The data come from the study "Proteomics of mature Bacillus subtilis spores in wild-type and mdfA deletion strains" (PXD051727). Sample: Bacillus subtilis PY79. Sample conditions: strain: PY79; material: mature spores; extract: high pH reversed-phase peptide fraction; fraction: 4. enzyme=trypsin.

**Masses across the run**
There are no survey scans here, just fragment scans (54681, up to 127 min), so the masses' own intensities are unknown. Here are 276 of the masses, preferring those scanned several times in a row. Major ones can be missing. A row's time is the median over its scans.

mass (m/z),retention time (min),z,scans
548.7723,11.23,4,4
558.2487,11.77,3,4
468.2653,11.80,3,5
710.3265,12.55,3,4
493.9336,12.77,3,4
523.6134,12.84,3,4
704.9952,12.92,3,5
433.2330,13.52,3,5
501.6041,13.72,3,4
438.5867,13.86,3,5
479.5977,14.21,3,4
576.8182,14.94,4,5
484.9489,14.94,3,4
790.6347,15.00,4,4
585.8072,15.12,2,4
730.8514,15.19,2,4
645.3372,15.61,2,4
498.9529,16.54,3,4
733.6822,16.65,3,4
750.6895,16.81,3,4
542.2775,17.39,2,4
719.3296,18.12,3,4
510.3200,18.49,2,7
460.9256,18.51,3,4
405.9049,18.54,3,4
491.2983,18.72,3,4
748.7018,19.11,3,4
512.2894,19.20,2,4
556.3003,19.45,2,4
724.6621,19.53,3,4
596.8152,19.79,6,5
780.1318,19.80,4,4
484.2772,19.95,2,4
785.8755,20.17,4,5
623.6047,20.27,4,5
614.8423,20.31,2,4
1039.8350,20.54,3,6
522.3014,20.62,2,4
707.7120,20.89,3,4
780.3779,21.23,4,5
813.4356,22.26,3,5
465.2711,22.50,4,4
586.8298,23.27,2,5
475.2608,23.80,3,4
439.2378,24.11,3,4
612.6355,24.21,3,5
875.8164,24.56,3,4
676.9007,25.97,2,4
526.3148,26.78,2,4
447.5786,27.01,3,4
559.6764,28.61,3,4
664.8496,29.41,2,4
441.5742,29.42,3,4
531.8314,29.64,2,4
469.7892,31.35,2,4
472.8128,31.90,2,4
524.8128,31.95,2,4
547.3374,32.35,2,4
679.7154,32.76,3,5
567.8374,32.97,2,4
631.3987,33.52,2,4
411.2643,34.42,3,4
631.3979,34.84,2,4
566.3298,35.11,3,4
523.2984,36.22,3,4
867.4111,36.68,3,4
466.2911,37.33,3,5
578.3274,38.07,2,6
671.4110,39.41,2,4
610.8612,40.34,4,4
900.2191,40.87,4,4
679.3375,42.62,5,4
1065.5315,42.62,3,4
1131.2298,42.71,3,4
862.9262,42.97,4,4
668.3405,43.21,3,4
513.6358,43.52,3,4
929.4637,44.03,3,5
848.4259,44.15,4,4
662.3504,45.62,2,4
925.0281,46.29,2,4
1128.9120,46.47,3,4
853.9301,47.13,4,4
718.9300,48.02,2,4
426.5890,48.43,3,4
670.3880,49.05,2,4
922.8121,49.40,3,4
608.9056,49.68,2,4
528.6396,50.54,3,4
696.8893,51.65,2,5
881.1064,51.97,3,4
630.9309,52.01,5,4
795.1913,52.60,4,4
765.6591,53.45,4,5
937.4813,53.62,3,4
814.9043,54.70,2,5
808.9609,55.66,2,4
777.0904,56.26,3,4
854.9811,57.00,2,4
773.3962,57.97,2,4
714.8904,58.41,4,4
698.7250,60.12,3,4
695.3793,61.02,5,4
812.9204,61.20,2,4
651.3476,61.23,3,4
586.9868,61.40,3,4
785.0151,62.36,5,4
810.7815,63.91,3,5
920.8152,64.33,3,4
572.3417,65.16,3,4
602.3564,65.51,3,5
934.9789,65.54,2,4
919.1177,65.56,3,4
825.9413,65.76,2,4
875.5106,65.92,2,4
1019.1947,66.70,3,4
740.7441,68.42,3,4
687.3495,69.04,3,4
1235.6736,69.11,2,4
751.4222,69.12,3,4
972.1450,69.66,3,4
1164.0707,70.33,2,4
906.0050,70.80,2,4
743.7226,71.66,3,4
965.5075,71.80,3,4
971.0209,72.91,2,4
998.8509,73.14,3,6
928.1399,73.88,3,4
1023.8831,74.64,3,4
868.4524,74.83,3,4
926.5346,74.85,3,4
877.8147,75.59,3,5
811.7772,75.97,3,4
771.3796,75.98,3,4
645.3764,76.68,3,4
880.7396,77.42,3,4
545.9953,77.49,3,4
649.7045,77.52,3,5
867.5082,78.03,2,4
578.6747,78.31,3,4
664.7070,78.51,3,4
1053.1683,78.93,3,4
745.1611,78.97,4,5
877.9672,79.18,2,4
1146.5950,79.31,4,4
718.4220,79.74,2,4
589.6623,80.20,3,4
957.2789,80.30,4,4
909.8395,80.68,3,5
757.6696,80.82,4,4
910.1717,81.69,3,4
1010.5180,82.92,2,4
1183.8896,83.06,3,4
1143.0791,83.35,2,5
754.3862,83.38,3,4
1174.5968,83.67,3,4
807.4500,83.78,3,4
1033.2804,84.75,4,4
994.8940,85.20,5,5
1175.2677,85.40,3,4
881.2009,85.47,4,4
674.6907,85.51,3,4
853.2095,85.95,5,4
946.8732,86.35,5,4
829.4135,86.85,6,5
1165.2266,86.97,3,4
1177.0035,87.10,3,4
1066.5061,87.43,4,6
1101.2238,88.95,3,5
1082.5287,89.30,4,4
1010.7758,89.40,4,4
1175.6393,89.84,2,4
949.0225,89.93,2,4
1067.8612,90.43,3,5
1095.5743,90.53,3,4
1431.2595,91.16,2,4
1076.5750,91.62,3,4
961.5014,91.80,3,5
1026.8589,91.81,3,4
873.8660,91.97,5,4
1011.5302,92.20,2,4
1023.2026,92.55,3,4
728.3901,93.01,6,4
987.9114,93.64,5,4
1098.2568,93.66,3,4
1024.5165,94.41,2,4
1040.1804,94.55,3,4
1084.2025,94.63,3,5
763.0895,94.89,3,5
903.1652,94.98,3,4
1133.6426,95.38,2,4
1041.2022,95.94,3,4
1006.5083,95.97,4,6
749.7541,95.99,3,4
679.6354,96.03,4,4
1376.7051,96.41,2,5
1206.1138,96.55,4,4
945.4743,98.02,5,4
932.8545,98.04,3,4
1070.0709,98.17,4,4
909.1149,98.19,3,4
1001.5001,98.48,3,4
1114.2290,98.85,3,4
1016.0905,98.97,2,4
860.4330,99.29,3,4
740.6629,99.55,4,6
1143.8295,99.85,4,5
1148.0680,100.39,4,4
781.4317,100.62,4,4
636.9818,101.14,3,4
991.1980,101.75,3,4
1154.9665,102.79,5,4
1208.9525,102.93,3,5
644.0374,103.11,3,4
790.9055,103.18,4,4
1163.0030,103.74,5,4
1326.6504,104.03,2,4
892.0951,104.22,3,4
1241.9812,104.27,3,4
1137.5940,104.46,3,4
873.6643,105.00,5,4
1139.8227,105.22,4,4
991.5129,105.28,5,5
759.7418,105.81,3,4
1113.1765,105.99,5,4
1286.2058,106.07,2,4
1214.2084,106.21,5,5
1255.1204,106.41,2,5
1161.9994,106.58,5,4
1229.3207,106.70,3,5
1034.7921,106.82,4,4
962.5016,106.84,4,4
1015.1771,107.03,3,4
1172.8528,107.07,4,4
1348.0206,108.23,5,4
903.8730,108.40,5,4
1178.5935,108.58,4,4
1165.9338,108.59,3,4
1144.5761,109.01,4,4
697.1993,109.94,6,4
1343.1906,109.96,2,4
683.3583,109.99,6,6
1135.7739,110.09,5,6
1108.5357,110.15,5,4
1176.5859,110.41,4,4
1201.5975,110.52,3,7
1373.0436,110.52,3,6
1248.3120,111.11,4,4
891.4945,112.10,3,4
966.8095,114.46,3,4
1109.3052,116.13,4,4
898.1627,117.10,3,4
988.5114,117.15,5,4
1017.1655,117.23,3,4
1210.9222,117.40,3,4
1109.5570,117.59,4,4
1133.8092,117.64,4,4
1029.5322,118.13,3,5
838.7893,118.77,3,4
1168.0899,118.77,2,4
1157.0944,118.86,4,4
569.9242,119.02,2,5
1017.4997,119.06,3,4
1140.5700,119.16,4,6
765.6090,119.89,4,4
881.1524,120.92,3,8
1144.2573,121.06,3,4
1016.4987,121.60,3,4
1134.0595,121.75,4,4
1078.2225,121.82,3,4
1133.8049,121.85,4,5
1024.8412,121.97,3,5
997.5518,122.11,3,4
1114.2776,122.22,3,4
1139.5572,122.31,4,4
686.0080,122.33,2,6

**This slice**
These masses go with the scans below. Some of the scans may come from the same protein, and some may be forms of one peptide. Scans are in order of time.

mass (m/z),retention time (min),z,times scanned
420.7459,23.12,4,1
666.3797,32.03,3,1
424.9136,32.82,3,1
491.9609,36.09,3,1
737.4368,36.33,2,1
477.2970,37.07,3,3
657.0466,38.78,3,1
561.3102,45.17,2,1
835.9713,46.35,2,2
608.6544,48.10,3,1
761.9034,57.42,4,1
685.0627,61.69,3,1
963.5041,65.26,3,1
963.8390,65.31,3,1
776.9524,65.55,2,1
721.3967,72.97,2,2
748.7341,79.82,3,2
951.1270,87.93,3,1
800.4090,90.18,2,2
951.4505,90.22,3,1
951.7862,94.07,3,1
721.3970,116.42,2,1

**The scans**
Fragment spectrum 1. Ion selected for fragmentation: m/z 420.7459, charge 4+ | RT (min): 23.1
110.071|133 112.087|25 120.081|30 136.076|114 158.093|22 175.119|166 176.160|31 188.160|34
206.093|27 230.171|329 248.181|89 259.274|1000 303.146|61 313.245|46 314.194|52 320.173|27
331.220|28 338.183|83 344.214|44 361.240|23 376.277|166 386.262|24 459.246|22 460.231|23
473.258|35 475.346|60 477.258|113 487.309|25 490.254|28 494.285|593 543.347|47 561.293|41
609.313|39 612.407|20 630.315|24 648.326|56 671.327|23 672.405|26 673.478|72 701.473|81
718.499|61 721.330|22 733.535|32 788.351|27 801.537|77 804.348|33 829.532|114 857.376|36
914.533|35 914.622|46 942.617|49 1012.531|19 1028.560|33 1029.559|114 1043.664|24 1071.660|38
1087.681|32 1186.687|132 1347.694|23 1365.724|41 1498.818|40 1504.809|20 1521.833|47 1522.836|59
Labelled peaks:
112.087 immonium R-NH3
136.076 immonium Y
158.093 y_1-NH3
175.119 y_1
230.171 cleaved tag
314.194 y_2-NH3
331.220 y_2
344.214 b_1
477.258 y_3-NH3
490.254 y_7++
494.285 y_3
609.313 y_4
673.478 a_2
701.473 b_2
721.330 y_5-NH3
801.537 a_3
829.532 b_3
914.622 a_4
942.617 b_4
1043.664 a_5
1071.660 b_5
1186.687 b_6
Possible peptides:
* [TMT6plex]-NK[TMT6plex]QLEDYRR (0.99)
Source protein: 5-methyltetrahydropteroyltriglutamate--homocysteine methyltransferase (metE, P80877)

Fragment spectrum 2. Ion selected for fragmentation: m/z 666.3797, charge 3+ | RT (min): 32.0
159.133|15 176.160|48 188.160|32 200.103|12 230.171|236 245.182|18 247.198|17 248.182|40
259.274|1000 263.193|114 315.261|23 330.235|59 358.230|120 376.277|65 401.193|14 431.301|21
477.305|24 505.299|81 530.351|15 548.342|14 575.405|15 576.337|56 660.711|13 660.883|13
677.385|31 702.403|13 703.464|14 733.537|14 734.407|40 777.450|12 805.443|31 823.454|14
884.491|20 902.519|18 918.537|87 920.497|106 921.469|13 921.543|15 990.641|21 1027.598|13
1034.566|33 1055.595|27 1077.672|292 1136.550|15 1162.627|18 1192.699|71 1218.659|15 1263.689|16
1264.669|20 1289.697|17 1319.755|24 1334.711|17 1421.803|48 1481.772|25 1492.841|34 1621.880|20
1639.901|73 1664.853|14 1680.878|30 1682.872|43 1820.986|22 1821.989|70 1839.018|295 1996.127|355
Labelled peaks:
230.171 cleaved tag
330.235 a_1
358.230 b_1
376.277 y_1
431.301 y_3++
477.305 a_2
505.299 b_2
548.342 a_3
576.337 b_3
660.711 prec-NH3+++
660.883 y_8++
677.385 b_4
702.403 y_9-H2O++
733.537 y_2
734.407 b_5
777.450 a_6
805.443 b_6
990.641 y_4
1077.672 y_5
1136.550 b_9
1192.699 y_6
1421.803 y_9
1492.841 y_10
1639.901 y_11
Possible peptides:
* [TMT6plex]-QFATGAN[Deamidated]SEQK[TMT6plex]K[TMT6plex] (0.99)
Source protein: 5-methyltetrahydropteroyltriglutamate--homocysteine methyltransferase (metE, P80877)

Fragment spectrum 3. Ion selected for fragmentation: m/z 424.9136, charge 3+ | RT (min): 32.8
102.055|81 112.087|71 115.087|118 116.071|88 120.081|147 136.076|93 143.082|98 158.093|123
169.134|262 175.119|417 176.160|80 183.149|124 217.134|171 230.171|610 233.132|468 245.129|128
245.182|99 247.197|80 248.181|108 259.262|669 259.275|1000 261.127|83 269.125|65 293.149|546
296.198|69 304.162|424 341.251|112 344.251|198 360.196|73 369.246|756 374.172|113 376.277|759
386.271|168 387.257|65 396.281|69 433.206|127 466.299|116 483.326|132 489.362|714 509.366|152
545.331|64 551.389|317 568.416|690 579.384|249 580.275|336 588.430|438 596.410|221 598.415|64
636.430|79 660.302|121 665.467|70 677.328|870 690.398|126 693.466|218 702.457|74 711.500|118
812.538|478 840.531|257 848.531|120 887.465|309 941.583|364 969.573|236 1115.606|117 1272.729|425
Labelled peaks:
102.055 immonium E
112.087 immonium R-NH3
120.081 immonium F
158.093 y_1-NH3
175.119 y_1
230.171 cleaved tag
304.162 y_2
374.172 internal PFE
386.271 b_1
433.206 y_3
466.299 b_2-NH3
483.326 b_2
568.416 a_3
579.384 b_3-NH3
580.275 y_4
596.410 b_3
660.302 y_5-NH3
665.467 a_4
677.328 y_5
693.466 b_4
812.538 a_5
840.531 b_5
887.465 y_7
941.583 a_6
969.573 b_6
1272.729 prec
Possible peptides:
* [TMT6plex]-RPIPFEER (0.99)
Source protein: 5-methyltetrahydropteroyltriglutamate--homocysteine methyltransferase (metE, P80877)

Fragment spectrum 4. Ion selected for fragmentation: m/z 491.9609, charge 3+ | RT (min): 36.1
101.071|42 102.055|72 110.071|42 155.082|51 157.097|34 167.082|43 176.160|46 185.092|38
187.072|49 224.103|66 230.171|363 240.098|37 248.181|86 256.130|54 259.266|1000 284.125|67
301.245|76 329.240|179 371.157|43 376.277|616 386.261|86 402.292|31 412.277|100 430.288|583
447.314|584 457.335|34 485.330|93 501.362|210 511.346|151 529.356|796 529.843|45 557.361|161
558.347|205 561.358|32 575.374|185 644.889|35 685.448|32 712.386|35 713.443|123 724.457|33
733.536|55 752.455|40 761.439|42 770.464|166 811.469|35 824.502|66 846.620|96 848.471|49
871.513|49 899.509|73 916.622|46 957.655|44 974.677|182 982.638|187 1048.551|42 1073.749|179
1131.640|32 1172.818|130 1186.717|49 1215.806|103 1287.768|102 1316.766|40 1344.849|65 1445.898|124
Labelled peaks:
101.071 immonium Q
102.055 immonium E
157.097 internal PS-CO
167.082 internal PS-H2O
185.092 internal PS
187.072 internal GE
230.171 cleaved tag
301.245 a_1
329.240 b_1
371.157 internal PSGE
376.277 y_1
402.292 a_2
412.277 b_2-H2O
430.288 b_2
447.314 y_2
501.362 a_3
511.346 b_3-H2O
529.356 b_3
557.361 y_3-H2O
558.347 y_3-NH3
575.374 y_3
685.448 a_5
713.443 b_5
752.455 b_6-H2O
761.439 y_5
770.464 b_6
848.471 y_6
871.513 a_7
899.509 b_7
Possible peptides:
* [TMT6plex]-VTVPSGEQAK[TMT6plex] (0.99)
Source protein: 3-dehydroquinate synthase (aroB, P31102)

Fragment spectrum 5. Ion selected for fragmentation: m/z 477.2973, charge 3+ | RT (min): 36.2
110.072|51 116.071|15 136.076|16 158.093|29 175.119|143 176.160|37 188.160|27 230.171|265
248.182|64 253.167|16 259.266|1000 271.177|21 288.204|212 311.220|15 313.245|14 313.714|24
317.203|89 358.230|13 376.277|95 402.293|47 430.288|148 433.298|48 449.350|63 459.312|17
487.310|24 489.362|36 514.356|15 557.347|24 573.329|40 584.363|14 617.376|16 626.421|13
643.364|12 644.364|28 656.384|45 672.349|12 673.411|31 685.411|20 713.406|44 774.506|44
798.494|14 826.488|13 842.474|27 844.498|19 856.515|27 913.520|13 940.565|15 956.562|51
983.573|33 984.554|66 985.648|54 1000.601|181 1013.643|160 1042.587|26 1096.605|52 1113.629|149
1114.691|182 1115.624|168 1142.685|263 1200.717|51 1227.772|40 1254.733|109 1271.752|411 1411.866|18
Labelled peaks:
158.093 y_1-NH3
175.119 y_1
230.171 cleaved tag
271.177 y_2-NH3
288.204 y_2
317.203 b_1
402.293 a_2
430.288 b_2
557.347 y_7++
584.363 internal PEK[TMT6plex]
656.384 b_4
713.406 internal PEK[TMT6plex]E
774.506 y_4
826.488 internal PEK[TMT6plex]EL
983.573 y_6-NH3
985.648 a_5
1000.601 y_6
1013.643 b_5
1114.691 a_6
1142.685 b_6
Possible peptides:
* [TMT6plex]-SLPEK[TMT6plex]ELR (0.99)
Source protein: 3-dehydroquinate synthase (aroB, P31102)

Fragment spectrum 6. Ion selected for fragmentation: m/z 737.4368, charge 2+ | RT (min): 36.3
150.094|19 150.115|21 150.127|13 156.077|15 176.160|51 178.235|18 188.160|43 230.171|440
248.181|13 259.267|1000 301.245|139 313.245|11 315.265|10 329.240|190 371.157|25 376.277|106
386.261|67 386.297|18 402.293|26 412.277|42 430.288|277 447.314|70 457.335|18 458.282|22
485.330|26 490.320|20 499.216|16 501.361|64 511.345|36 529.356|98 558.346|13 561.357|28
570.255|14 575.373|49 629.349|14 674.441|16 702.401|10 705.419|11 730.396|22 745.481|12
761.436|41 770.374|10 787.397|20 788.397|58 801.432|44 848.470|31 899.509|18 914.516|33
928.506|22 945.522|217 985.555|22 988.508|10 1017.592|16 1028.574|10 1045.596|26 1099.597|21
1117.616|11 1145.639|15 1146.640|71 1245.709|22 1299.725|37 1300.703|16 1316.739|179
The same neutral mass as scan 4, at another charge and at about the same time. Shared peaks include scan 4's b_2, b_3, b_7, y_1, y_2, y_3, y_5 and y_6.
Labelled peaks:
230.171 cleaved tag
301.245 a_1
329.240 b_1
371.157 internal PSGE
376.277 y_1
402.293 a_2
412.277 b_2-H2O
430.288 b_2
447.314 y_2
499.216 internal PSGEQ
501.361 a_3
511.345 b_3-H2O
529.356 b_3
558.346 y_3-NH3
570.255 internal PSGEQA
575.373 y_3
761.436 y_5
848.470 y_6
899.509 b_7
945.522 y_7
1145.639 y_9
Possible peptides:
* [TMT6plex]-VTVPSGEQAK[TMT6plex] (0.99)
Source protein: 3-dehydroquinate synthase (aroB, P31102)

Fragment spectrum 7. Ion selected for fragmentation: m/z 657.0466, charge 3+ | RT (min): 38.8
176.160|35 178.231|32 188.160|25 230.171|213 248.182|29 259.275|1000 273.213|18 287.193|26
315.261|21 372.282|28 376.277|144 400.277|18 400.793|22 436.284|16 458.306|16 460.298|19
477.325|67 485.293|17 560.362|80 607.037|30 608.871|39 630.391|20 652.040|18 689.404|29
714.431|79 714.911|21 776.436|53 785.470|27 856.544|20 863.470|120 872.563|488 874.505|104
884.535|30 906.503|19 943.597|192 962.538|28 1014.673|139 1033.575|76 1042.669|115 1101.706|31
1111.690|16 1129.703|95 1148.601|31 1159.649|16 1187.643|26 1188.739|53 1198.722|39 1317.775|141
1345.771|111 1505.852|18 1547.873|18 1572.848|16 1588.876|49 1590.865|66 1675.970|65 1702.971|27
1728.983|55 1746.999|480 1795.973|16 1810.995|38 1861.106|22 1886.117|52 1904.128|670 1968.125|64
Labelled peaks:
230.171 cleaved tag
287.193 b_1
372.282 a_2
376.277 y_1
400.277 b_2
460.298 y_2-NH3
477.325 y_2
560.362 y_3-CH4SO
608.871 b_8++
689.404 y_4-CH4SO
776.436 y_10-H2O++
863.470 y_6-CH4SO
872.563 b_4
943.597 b_5
962.538 y_7-CH4SO
1014.673 a_6
1033.575 y_8-CH4SO
1042.669 b_6
1101.706 a_7
1111.690 b_7-H2O
1129.703 b_7
1148.601 y_9-CH4SO
1198.722 b_8-H2O
1317.775 a_9
1345.771 b_9
Possible peptides:
* [TMT6plex]-GIK[TMT6plex]DAVSSEM[Oxidation]TK[TMT6plex] (0.99)
Source protein: 5-methyltetrahydropteroyltriglutamate--homocysteine methyltransferase (metE, P80877)

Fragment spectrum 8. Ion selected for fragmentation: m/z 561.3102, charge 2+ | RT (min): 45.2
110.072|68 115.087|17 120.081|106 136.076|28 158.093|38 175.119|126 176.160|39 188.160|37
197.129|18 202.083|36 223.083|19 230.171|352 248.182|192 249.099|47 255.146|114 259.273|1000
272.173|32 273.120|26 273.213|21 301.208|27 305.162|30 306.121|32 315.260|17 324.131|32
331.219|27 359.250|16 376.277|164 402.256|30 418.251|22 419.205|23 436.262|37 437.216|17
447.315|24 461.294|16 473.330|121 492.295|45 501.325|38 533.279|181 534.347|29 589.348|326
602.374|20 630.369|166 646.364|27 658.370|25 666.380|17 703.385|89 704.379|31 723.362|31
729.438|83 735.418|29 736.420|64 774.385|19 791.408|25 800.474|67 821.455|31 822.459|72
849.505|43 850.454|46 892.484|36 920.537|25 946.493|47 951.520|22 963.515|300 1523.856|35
Labelled peaks:
120.081 immonium F
158.093 y_1-NH3
175.119 y_1
230.171 cleaved tag
255.146 y_2-NH3
272.173 y_2
331.219 b_1
418.251 b_2
533.279 b_3
589.348 y_5
646.364 b_4
703.385 b_5
704.379 y_6
774.385 y_7-NH3
791.408 y_7
822.459 a_6
850.454 b_6
Possible peptides:
* [TMT6plex]-TSN[Deamidated]LGFPR (0.99)
Source protein: 5-methyltetrahydropteroyltriglutamate--homocysteine methyltransferase (metE, P80877)

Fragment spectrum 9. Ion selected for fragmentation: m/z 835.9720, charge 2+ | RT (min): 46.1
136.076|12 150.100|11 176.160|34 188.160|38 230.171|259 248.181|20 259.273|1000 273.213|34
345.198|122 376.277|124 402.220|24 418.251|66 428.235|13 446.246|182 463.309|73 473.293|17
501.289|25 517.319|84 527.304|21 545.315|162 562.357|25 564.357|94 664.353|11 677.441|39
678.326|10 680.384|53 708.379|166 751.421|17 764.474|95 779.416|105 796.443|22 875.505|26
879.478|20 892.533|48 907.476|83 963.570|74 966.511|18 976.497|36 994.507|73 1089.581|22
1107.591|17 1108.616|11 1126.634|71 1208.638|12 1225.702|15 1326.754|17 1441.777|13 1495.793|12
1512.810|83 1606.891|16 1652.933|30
Labelled peaks:
136.076 immonium Y
230.171 cleaved tag
345.198 b_1
376.277 y_1
418.251 a_2
428.235 b_2-H2O
446.246 b_2
463.309 y_2
517.319 a_3
527.304 b_3-H2O
545.315 b_3
564.357 y_3
677.441 y_4
680.384 a_4
708.379 b_4
751.421 a_5
764.474 y_5
779.416 b_5
875.505 y_6-NH3
879.478 a_6
892.533 y_6
907.476 b_6
963.570 y_7
966.511 a_7
976.497 b_7-H2O
994.507 b_7
1089.581 b_8-H2O
1107.591 b_8
1108.616 y_8-H2O
1126.634 y_8
1208.638 b_9
1225.702 y_9
1326.754 y_10
Possible peptides:
* [TMT6plex]-DTVYAQSLTSK[TMT6plex] (0.99)
Source protein: 5-methyltetrahydropteroyltriglutamate--homocysteine methyltransferase (metE, P80877)

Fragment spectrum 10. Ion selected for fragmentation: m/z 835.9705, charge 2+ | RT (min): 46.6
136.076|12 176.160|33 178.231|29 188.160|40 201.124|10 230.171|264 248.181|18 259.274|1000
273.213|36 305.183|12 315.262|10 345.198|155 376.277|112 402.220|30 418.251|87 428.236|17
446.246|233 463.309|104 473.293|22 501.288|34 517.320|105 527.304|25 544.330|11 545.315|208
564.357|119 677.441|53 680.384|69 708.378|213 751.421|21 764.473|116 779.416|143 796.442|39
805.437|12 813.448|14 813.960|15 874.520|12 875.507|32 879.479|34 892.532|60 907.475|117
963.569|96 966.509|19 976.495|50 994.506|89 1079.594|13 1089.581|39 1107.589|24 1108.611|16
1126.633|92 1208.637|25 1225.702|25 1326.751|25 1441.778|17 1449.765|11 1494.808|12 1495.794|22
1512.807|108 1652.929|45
The same precursor as scan 9. The peaks in common include scan 9's y_3, y_4, y_5, y_6, y_7, y_8, y_9 and y_10.
Labelled peaks:
136.076 immonium Y
201.124 internal TV
230.171 cleaved tag
345.198 b_1
376.277 y_1
418.251 a_2
428.236 b_2-H2O
446.246 b_2
463.309 y_2
517.320 a_3
527.304 b_3-H2O
545.315 b_3
564.357 y_3
677.441 y_4
680.384 a_4
708.378 b_4
751.421 a_5
764.473 y_5
779.416 b_5
874.520 y_6-H2O
875.507 y_6-NH3
879.479 a_6
892.532 y_6
907.475 b_6
963.569 y_7
966.509 a_7
976.495 b_7-H2O
994.506 b_7
1079.594 a_8
1089.581 b_8-H2O
1107.589 b_8
1126.633 y_8
1208.637 b_9
1225.702 y_9
1326.751 y_10
Possible peptides:
* [TMT6plex]-DTVYAQSLTSK[TMT6plex] (0.99)
Source protein: 5-methyltetrahydropteroyltriglutamate--homocysteine methyltransferase (metE, P80877)

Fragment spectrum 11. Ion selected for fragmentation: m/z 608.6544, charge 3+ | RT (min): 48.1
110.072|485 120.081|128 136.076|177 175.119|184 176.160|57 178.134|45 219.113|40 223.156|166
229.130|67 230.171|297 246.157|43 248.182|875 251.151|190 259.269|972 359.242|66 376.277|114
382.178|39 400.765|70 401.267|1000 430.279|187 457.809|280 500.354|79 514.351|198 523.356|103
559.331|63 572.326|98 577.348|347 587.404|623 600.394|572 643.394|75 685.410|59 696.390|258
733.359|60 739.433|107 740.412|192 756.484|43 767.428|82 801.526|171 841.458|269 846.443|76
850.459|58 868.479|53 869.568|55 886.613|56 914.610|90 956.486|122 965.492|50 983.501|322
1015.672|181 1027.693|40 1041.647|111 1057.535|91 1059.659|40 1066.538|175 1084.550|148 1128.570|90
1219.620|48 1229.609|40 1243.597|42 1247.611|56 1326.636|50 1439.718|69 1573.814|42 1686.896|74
Labelled peaks:
110.072 immonium H
120.081 immonium F
136.076 immonium Y
175.119 y_1
229.130 y_2-NH3
230.171 cleaved tag
246.157 y_2
359.242 y_3
382.178 internal YFA
430.279 y_4
577.348 y_5
696.390 b_4
733.359 b_11++
739.433 a_5
740.412 y_6
767.428 b_5
841.458 y_7
850.459 b_6-H2O
868.479 b_6
956.486 y_8
965.492 b_7-H2O
983.501 b_7
1057.535 y_9
1066.538 b_8-H2O
1084.550 b_8
1128.570 y_10
1219.620 a_9
1229.609 b_9-H2O
1243.597 y_11
1247.611 b_9
1326.636 y_12-H2O
1439.718 y_13-H2O
Possible peptides:
* [TMT6plex]-HLTDATDTYFAIAR (0.99)
Source protein: 5-methyltetrahydropteroyltriglutamate--homocysteine methyltransferase (metE, P80877)

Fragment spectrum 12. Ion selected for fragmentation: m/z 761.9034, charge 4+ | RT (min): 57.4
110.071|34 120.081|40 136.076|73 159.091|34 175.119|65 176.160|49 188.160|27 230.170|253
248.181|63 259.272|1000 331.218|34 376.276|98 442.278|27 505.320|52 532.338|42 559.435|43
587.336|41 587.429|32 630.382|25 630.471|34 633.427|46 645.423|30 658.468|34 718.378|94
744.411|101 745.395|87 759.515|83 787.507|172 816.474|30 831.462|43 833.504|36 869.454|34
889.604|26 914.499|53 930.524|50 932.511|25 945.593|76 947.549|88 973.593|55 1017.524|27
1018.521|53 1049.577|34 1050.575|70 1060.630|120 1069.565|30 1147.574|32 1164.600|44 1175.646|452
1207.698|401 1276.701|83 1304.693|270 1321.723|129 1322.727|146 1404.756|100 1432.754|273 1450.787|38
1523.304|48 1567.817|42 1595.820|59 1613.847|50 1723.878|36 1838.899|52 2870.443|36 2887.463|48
Labelled peaks:
120.081 immonium F
136.076 immonium Y
159.091 immonium W
175.119 y_1
230.170 cleaved tag
559.435 a_1
587.429 b_1
630.471 a_2
633.427 y_3
658.468 b_2
759.515 a_3
787.507 b_3
816.474 y_5-NH3
833.504 y_5
930.524 y_6-NH3
945.593 a_4
947.549 y_6
973.593 b_4
1060.630 b_5
1175.646 b_6
1207.698 y_8
1276.701 a_7
1304.693 b_7
1404.756 a_8
1432.754 b_8
1567.817 a_9
1595.820 b_9
1723.878 b_10
Possible peptides:
* [TMT6plex]-K[TMT6plex]AEWSDEQYQNFINAETK[TMT6plex]R (0.99)
Source protein: 5-methyltetrahydropteroyltriglutamate--homocysteine methyltransferase (metE, P80877)

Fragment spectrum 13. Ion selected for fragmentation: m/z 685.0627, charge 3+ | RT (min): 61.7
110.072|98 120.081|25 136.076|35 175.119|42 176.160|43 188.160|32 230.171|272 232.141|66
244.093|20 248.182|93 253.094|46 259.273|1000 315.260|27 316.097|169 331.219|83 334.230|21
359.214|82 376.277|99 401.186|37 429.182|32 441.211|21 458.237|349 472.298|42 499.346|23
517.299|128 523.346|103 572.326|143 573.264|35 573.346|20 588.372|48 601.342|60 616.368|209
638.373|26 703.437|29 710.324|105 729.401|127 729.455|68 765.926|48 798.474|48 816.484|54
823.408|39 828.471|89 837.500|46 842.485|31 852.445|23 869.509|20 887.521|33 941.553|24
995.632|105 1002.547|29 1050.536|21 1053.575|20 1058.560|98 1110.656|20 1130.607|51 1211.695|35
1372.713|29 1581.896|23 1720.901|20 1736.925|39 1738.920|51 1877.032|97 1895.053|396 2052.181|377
Labelled peaks:
120.081 immonium F
230.171 cleaved tag
331.219 a_1
359.214 b_1
376.277 y_1
472.298 b_2
523.346 y_2
573.346 a_3
601.342 b_3
638.373 y_3
729.401 b_4
765.926 b_9++
842.485 b_5
995.632 y_4
1058.560 b_7
1110.656 y_5
1581.896 y_9
Possible peptides:
* [TMT6plex]-ELEQLTDK[TMT6plex]DFK[TMT6plex] (0.99)
Source protein: 5-methyltetrahydropteroyltriglutamate--homocysteine methyltransferase (metE, P80877)

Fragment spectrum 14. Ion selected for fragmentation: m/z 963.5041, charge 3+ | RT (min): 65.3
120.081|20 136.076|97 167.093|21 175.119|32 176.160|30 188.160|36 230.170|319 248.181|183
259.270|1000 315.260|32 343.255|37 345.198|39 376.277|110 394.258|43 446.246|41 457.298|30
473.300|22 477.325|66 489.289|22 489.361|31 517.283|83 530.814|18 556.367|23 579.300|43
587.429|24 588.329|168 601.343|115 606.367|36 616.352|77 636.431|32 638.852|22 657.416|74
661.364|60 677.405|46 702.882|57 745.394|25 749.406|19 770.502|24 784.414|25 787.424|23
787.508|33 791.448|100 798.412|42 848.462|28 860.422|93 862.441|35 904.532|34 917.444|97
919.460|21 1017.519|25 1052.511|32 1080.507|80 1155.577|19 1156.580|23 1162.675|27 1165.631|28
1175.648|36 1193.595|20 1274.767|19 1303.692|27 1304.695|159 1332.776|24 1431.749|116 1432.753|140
Compared with scan 12, the neutral mass is about 156.09 Da lighter. Recurring here: that scan's b_1, b_3, b_6, b_7 and b_8. Moved by the same mass: scan 12's y_3 to 477.325 (y_2 here), y_5 to 677.405 (y_4 here), y_6 to 791.448 (y_5 here).
Labelled peaks:
120.081 immonium F
136.076 immonium Y
230.170 cleaved tag
376.277 y_1
394.258 b_3++
477.325 y_2
530.814 b_5++
587.429 b_1
588.329 b_6++
606.367 y_3
677.405 y_4
787.508 b_3
791.448 y_5
798.412 b_9++
862.441 b_10++
904.532 y_6
919.460 b_11++
1175.648 b_6
1304.695 b_7
1432.753 b_8
Possible peptides:
* [TMT6plex]-K[TMT6plex]AEWSDEQYQNFINAETK[TMT6plex] (0.99)
Source protein: 5-methyltetrahydropteroyltriglutamate--homocysteine methyltransferase (metE, P80877)

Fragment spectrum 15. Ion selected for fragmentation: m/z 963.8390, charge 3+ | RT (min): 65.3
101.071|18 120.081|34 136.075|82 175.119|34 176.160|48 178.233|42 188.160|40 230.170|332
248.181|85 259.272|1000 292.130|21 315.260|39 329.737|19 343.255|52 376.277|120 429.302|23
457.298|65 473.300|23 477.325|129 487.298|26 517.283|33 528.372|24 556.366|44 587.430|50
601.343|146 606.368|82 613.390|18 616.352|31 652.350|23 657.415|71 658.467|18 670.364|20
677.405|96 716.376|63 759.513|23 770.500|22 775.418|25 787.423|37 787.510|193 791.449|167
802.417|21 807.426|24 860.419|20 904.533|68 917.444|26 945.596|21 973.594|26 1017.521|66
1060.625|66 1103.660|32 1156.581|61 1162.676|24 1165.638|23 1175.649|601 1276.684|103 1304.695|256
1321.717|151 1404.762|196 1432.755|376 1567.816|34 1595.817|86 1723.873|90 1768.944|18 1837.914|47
Labelled peaks:
101.071 immonium Q
120.081 immonium F
136.075 immonium Y
230.170 cleaved tag
292.130 internal QY
329.737 b_2++
376.277 y_1
477.325 y_2
487.298 b_4++
587.430 b_1
606.368 y_3
658.467 b_2
677.405 y_4
759.513 a_3
787.510 b_3
791.449 y_5
904.533 y_6
945.596 a_4
973.594 b_4
1060.625 b_5
1165.638 y_8
1175.649 b_6
1276.684 y_9-NH3
1304.695 b_7
1404.762 a_8
1432.755 b_8
1567.816 a_9
1595.817 b_9
1723.873 b_10
1837.914 b_11
Possible peptides:
* [TMT6plex]-K[TMT6plex]AEWSDEQYQNFINAETK[TMT6plex] with an M+1 precursor (0.99)
Source protein: 5-methyltetrahydropteroyltriglutamate--homocysteine methyltransferase (metE, P80877)

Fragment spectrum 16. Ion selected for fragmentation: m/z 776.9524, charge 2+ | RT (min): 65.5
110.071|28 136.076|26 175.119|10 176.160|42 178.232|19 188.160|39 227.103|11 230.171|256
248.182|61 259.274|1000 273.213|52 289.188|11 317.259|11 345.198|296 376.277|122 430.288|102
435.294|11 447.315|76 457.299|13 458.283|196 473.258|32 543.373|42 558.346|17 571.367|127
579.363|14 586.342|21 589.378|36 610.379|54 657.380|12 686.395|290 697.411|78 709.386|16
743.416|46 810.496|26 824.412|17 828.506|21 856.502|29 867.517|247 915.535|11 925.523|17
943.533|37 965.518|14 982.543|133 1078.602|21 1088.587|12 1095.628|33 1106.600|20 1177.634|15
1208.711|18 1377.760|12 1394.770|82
Labelled peaks:
136.076 immonium Y
230.171 cleaved tag
345.198 b_1
376.277 y_1
430.288 a_2
447.315 y_2
458.283 b_2
543.373 a_3
571.367 b_3
610.379 y_3
686.395 b_4
697.411 y_4
743.416 b_5
810.496 y_5
828.506 a_6
856.502 b_6
867.517 y_6
915.535 a_7
925.523 b_7-H2O
943.533 b_7
965.518 y_7-NH3
982.543 y_7
1078.602 y_8-NH3
1088.587 b_8-H2O
1095.628 y_8
1106.600 b_8
1177.634 b_9
1208.711 y_9
Possible peptides:
* [TMT6plex]-DLLN[Deamidated]GLSYAK[TMT6plex] (0.99)
Source protein: 5-methyltetrahydropteroyltriglutamate--homocysteine methyltransferase (metE, P80877)

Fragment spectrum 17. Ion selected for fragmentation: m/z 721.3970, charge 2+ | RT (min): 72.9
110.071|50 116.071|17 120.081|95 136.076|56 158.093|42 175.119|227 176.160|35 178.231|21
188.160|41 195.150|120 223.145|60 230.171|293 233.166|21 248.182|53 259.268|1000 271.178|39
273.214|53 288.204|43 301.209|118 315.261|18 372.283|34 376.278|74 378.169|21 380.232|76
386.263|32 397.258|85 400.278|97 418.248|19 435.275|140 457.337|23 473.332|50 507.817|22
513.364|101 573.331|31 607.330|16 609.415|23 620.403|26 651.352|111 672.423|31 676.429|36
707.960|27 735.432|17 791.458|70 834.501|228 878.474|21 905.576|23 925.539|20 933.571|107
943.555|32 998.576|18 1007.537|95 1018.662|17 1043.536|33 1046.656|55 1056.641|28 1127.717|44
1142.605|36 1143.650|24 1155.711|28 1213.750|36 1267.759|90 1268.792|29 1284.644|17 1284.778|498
Labelled peaks:
120.081 immonium F
136.076 immonium Y
158.093 y_1-NH3
175.119 y_1
230.171 cleaved tag
271.178 y_2-NH3
273.214 a_1
288.204 y_2
301.209 b_1
372.283 a_2
400.278 b_2
418.248 y_3-NH3
435.275 y_3
513.364 b_3
651.352 y_5
676.429 b_4
791.458 b_5
1007.537 b_7
Possible peptides:
* [TMT6plex]-AVLYDTDFLR (0.99)
Source protein: 3-dehydroquinate synthase (aroB, P31102)

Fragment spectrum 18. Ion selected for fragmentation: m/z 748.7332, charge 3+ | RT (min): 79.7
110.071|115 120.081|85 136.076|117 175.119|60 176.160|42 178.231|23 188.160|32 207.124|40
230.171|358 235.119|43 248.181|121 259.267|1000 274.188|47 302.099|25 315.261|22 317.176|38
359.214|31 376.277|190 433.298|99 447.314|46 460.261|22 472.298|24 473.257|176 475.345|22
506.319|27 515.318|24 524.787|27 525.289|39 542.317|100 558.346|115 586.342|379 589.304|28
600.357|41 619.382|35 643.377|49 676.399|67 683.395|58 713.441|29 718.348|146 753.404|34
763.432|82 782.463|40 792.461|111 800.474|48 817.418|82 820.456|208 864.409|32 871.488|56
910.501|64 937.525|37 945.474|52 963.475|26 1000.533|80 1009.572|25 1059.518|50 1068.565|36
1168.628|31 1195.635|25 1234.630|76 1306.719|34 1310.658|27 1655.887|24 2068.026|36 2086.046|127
Labelled peaks:
175.119 y_1
230.171 cleaved tag
274.188 y_2
515.318 b_2
643.377 b_3
864.409 y_8
871.488 b_5
963.475 y_9
1000.533 b_6
1168.628 b_8
Possible peptides:
* [TMT6plex]-WVQIDEPALVTASSEDVR (0.90)
Source protein: 5-methyltetrahydropteroyltriglutamate--homocysteine methyltransferase (metE, P80877)

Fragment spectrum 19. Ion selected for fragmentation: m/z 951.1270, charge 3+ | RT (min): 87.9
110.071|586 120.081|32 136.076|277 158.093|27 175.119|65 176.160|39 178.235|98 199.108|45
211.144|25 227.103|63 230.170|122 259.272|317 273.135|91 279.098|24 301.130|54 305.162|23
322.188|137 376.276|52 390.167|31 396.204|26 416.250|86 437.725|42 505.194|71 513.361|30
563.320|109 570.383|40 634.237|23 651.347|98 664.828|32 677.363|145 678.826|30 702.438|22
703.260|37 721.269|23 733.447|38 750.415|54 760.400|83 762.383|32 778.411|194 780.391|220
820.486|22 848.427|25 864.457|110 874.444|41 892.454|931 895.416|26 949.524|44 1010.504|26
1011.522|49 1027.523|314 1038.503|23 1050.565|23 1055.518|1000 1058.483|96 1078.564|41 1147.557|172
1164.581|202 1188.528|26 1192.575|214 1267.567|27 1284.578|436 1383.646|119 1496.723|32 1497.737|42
Labelled peaks:
110.071 immonium H
120.081 immonium F
136.076 immonium Y
158.093 y_1-NH3
175.119 y_1
199.108 internal PE-CO
227.103 internal PE
230.170 cleaved tag
273.135 internal YH-CO
279.098 internal YD
301.130 internal YH
305.162 y_2-NH3
322.188 y_2
390.167 internal PEY
416.250 b_1
505.194 internal PEYD
563.320 b_2
634.237 internal PEYDE
651.347 y_5
677.363 b_3
721.269 internal PEYDES
750.415 a_4
760.400 b_4-H2O
762.383 y_6-H2O
778.411 b_4
780.391 y_6
864.457 a_5
874.444 b_5-H2O
892.454 b_5
895.416 y_7
1027.523 a_6
1055.518 b_6
1058.483 y_8
1164.581 a_7
1192.575 b_7
1284.578 y_10
1383.646 y_11
1496.723 y_12
1497.737 y_12 iso1
Possible peptides:
* [TMT6plex]-WFNTNYHYIVPEYDESIEFR (0.99)
Source protein: 5-methyltetrahydropteroyltriglutamate--homocysteine methyltransferase (metE, P80877)

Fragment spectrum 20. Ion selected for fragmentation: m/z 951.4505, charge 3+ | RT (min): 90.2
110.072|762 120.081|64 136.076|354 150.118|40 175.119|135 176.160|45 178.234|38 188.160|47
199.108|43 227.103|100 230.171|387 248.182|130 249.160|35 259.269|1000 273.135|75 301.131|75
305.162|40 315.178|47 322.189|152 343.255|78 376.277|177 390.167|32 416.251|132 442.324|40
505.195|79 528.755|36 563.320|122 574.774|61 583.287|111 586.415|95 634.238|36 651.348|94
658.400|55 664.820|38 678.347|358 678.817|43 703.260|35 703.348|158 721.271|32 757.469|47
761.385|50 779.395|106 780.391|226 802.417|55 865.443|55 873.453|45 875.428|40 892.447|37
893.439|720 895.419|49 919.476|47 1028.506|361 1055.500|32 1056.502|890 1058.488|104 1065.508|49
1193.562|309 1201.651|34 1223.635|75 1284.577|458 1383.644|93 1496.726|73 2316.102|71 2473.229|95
Against scan 19, the neutral mass is about 0.97 Da heavier. Recurring here: scan 19's y_2, y_5, y_6, y_7, y_8, y_10, y_11 and y_12. Shifted by that mass: that scan's b_3 to 678.347, b_4 to 779.395, b_5 to 893.439, b_6 to 1056.502, b_7 to 1193.562.
Labelled peaks:
110.072 immonium H
120.081 immonium F
136.076 immonium Y
175.119 y_1
199.108 internal PE-CO
227.103 internal PE
230.171 cleaved tag
273.135 internal YH-CO
301.131 internal YH
305.162 y_2-NH3
322.189 y_2
390.167 internal PEY
416.251 b_1
505.195 internal PEYD
563.320 b_2
634.238 internal PEYDE
651.348 y_5
678.347 b_3
678.817 b_8++
721.271 internal PEYDES
761.385 b_4-H2O
779.395 b_4
780.391 y_6
865.443 a_5
875.428 b_5-H2O
893.439 b_5
895.419 y_7
1028.506 a_6
1056.502 b_6
1058.488 y_8
1193.562 b_7
1284.577 y_10
1383.644 y_11
1496.726 y_12
Possible peptides:
* [TMT6plex]-WFN[Deamidated]TNYHYIVPEYDESIEFR (0.99)
Source protein: 5-methyltetrahydropteroyltriglutamate--homocysteine methyltransferase (metE, P80877)

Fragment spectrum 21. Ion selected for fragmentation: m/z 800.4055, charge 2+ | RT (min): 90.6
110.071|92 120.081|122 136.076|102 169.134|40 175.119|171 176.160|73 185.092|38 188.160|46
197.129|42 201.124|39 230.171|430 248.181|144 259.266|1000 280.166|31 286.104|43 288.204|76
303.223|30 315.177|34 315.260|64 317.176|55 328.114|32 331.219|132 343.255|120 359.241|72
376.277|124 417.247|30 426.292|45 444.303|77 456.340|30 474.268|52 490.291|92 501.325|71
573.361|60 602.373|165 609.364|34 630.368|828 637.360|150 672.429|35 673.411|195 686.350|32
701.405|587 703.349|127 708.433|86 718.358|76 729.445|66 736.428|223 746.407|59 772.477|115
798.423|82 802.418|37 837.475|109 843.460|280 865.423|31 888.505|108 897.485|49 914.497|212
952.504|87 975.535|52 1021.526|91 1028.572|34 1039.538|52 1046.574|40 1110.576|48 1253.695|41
Labelled peaks:
120.081 immonium F
175.119 y_1
230.171 cleaved tag
315.260 a_1
343.255 b_1
426.292 b_2-CH4SO
490.291 b_2
573.361 b_3-CH4SO
609.364 a_3
637.360 b_3
672.429 b_4-CH4SO
708.433 a_4
736.428 b_4
837.475 b_5
888.505 b_6-CH4SO
952.504 b_6
Possible peptides:
* [TMT6plex]-IM[Oxidation]FVTDEEVDR with an M+1 precursor (0.99)
Source protein: 3-dehydroquinate synthase (aroB, P31102)

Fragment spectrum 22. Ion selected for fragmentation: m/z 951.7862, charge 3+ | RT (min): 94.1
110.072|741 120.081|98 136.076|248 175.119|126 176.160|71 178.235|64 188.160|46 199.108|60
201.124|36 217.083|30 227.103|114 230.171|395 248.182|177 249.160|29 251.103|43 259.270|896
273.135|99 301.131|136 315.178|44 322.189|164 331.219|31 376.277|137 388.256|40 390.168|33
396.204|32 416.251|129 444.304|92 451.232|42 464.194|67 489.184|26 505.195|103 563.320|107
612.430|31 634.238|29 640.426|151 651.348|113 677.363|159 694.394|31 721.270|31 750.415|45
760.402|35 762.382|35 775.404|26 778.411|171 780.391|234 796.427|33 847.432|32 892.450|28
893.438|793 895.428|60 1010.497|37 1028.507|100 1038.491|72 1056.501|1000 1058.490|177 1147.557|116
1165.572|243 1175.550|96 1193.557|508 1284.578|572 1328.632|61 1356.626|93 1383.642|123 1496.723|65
Labelled peaks:
110.072 immonium H
120.081 immonium F
136.076 immonium Y
175.119 y_1
199.108 internal PE-CO
201.124 internal SI
217.083 internal TN[Deamidated]
227.103 internal PE
230.171 cleaved tag
273.135 internal YH-CO
301.131 internal YH
322.189 y_2
388.256 a_1
390.168 internal PEY
416.251 b_1
451.232 y_3
464.194 internal YHY
505.195 internal PEYD
563.320 b_2
634.238 internal PEYDE
651.348 y_5
677.363 b_3
721.270 internal PEYDES
750.415 a_4
760.402 b_4-H2O
762.382 y_6-H2O
778.411 b_4
780.391 y_6
893.438 b_5
1028.507 a_6
1038.491 b_6-H2O
1056.501 b_6
1058.490 y_8
1165.572 a_7
1175.550 b_7-H2O
1193.557 b_7
1284.578 y_10
1328.632 a_8
1356.626 b_8
1383.642 y_11
1496.723 y_12
Possible peptides:
* [TMT6plex]-WFNTN[Deamidated]YHYIVPEYDESIEFR with an M+1 precursor (0.90)
Source protein: 5-methyltetrahydropteroyltriglutamate--homocysteine methyltransferase (metE, P80877)

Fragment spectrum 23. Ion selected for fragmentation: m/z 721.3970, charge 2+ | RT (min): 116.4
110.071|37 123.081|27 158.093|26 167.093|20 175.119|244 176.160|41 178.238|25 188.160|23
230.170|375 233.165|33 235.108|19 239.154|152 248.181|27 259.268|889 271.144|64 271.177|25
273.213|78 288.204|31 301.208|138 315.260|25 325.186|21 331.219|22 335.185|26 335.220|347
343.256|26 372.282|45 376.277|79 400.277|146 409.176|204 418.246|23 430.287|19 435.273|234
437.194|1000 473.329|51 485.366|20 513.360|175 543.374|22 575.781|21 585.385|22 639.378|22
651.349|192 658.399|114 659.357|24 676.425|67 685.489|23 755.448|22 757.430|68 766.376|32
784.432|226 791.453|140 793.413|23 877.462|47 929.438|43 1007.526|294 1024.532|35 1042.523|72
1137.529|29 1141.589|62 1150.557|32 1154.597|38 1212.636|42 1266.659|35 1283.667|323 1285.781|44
The same precursor as scan 17, but 43 min later. Recurring here: scan 17's b_3, b_4, b_5, b_7, y_1, y_2, y_3 and y_5.
Labelled peaks:
158.093 y_1-NH3
175.119 y_1
230.170 cleaved tag
271.177 y_2-NH3
273.213 a_1
288.204 y_2
301.208 b_1
372.282 a_2
400.277 b_2
418.246 y_3-NH3
435.273 y_3
485.366 a_3
513.360 b_3
651.349 y_5
676.425 b_4
766.376 y_6
791.453 b_5
929.438 y_7
1007.526 b_7
1042.523 y_8
1141.589 y_9
1154.597 b_8
Possible peptides:
* [TMT6plex]-AVLYDTDFLR (0.99)
Source protein: 3-dehydroquinate synthase (aroB, P31102)

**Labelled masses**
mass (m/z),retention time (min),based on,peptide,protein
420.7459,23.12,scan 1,[TMT6plex]-NK[TMT6plex]QLEDYRR,metE
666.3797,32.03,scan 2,[TMT6plex]-QFATGAN[Deamidated]SEQK[TMT6plex]K[TMT6plex],metE
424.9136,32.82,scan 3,[TMT6plex]-RPIPFEER,metE
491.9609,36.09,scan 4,[TMT6plex]-VTVPSGEQAK[TMT6plex],aroB
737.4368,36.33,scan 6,[TMT6plex]-VTVPSGEQAK[TMT6plex],aroB
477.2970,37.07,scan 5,[TMT6plex]-SLPEK[TMT6plex]ELR,aroB
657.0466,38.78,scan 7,[TMT6plex]-GIK[TMT6plex]DAVSSEM[Oxidation]TK[TMT6plex],metE
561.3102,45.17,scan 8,[TMT6plex]-TSN[Deamidated]LGFPR,metE
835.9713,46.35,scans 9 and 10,[TMT6plex]-DTVYAQSLTSK[TMT6plex],metE
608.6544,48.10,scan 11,[TMT6plex]-HLTDATDTYFAIAR,metE
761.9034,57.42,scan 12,[TMT6plex]-K[TMT6plex]AEWSDEQYQNFINAETK[TMT6plex]R,metE
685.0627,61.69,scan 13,[TMT6plex]-ELEQLTDK[TMT6plex]DFK[TMT6plex],metE
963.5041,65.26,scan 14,[TMT6plex]-K[TMT6plex]AEWSDEQYQNFINAETK[TMT6plex],metE
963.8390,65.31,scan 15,[TMT6plex]-K[TMT6plex]AEWSDEQYQNFINAETK[TMT6plex] with an M+1 precursor,metE
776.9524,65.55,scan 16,[TMT6plex]-DLLN[Deamidated]GLSYAK[TMT6plex],metE
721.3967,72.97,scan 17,[TMT6plex]-AVLYDTDFLR,aroB
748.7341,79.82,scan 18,[TMT6plex]-WVQIDEPALVTASSEDVR,metE
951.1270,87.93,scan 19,[TMT6plex]-WFNTNYHYIVPEYDESIEFR,metE
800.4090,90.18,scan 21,[TMT6plex]-IM[Oxidation]FVTDEEVDR with an M+1 precursor,aroB
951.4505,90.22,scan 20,[TMT6plex]-WFN[Deamidated]TNYHYIVPEYDESIEFR,metE
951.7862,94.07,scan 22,[TMT6plex]-WFNTN[Deamidated]YHYIVPEYDESIEFR with an M+1 precursor,metE
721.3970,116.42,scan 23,[TMT6plex]-AVLYDTDFLR,aroB

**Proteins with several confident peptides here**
- Scans 1, 2, 3, 7, 8, 9, 10, 11, 12, 13, 14, 15, 16, 18, 19, 20 and 22: 13 peptides of 5-methyltetrahydropteroyltriglutamate--homocysteine methyltransferase (metE, P80877). These scans cover residues 6-13, 87-132, 136-144, 200-217, 342-351, 387-417, 453-471 and 540-550 of its 762 residues.
- Scans 4, 5, 6, 17, 21 and 23: 4 peptides of 3-dehydroquinate synthase (aroB, P31102). These scans cover residues 39-49, 68-77 and 162-179 of its 362 residues.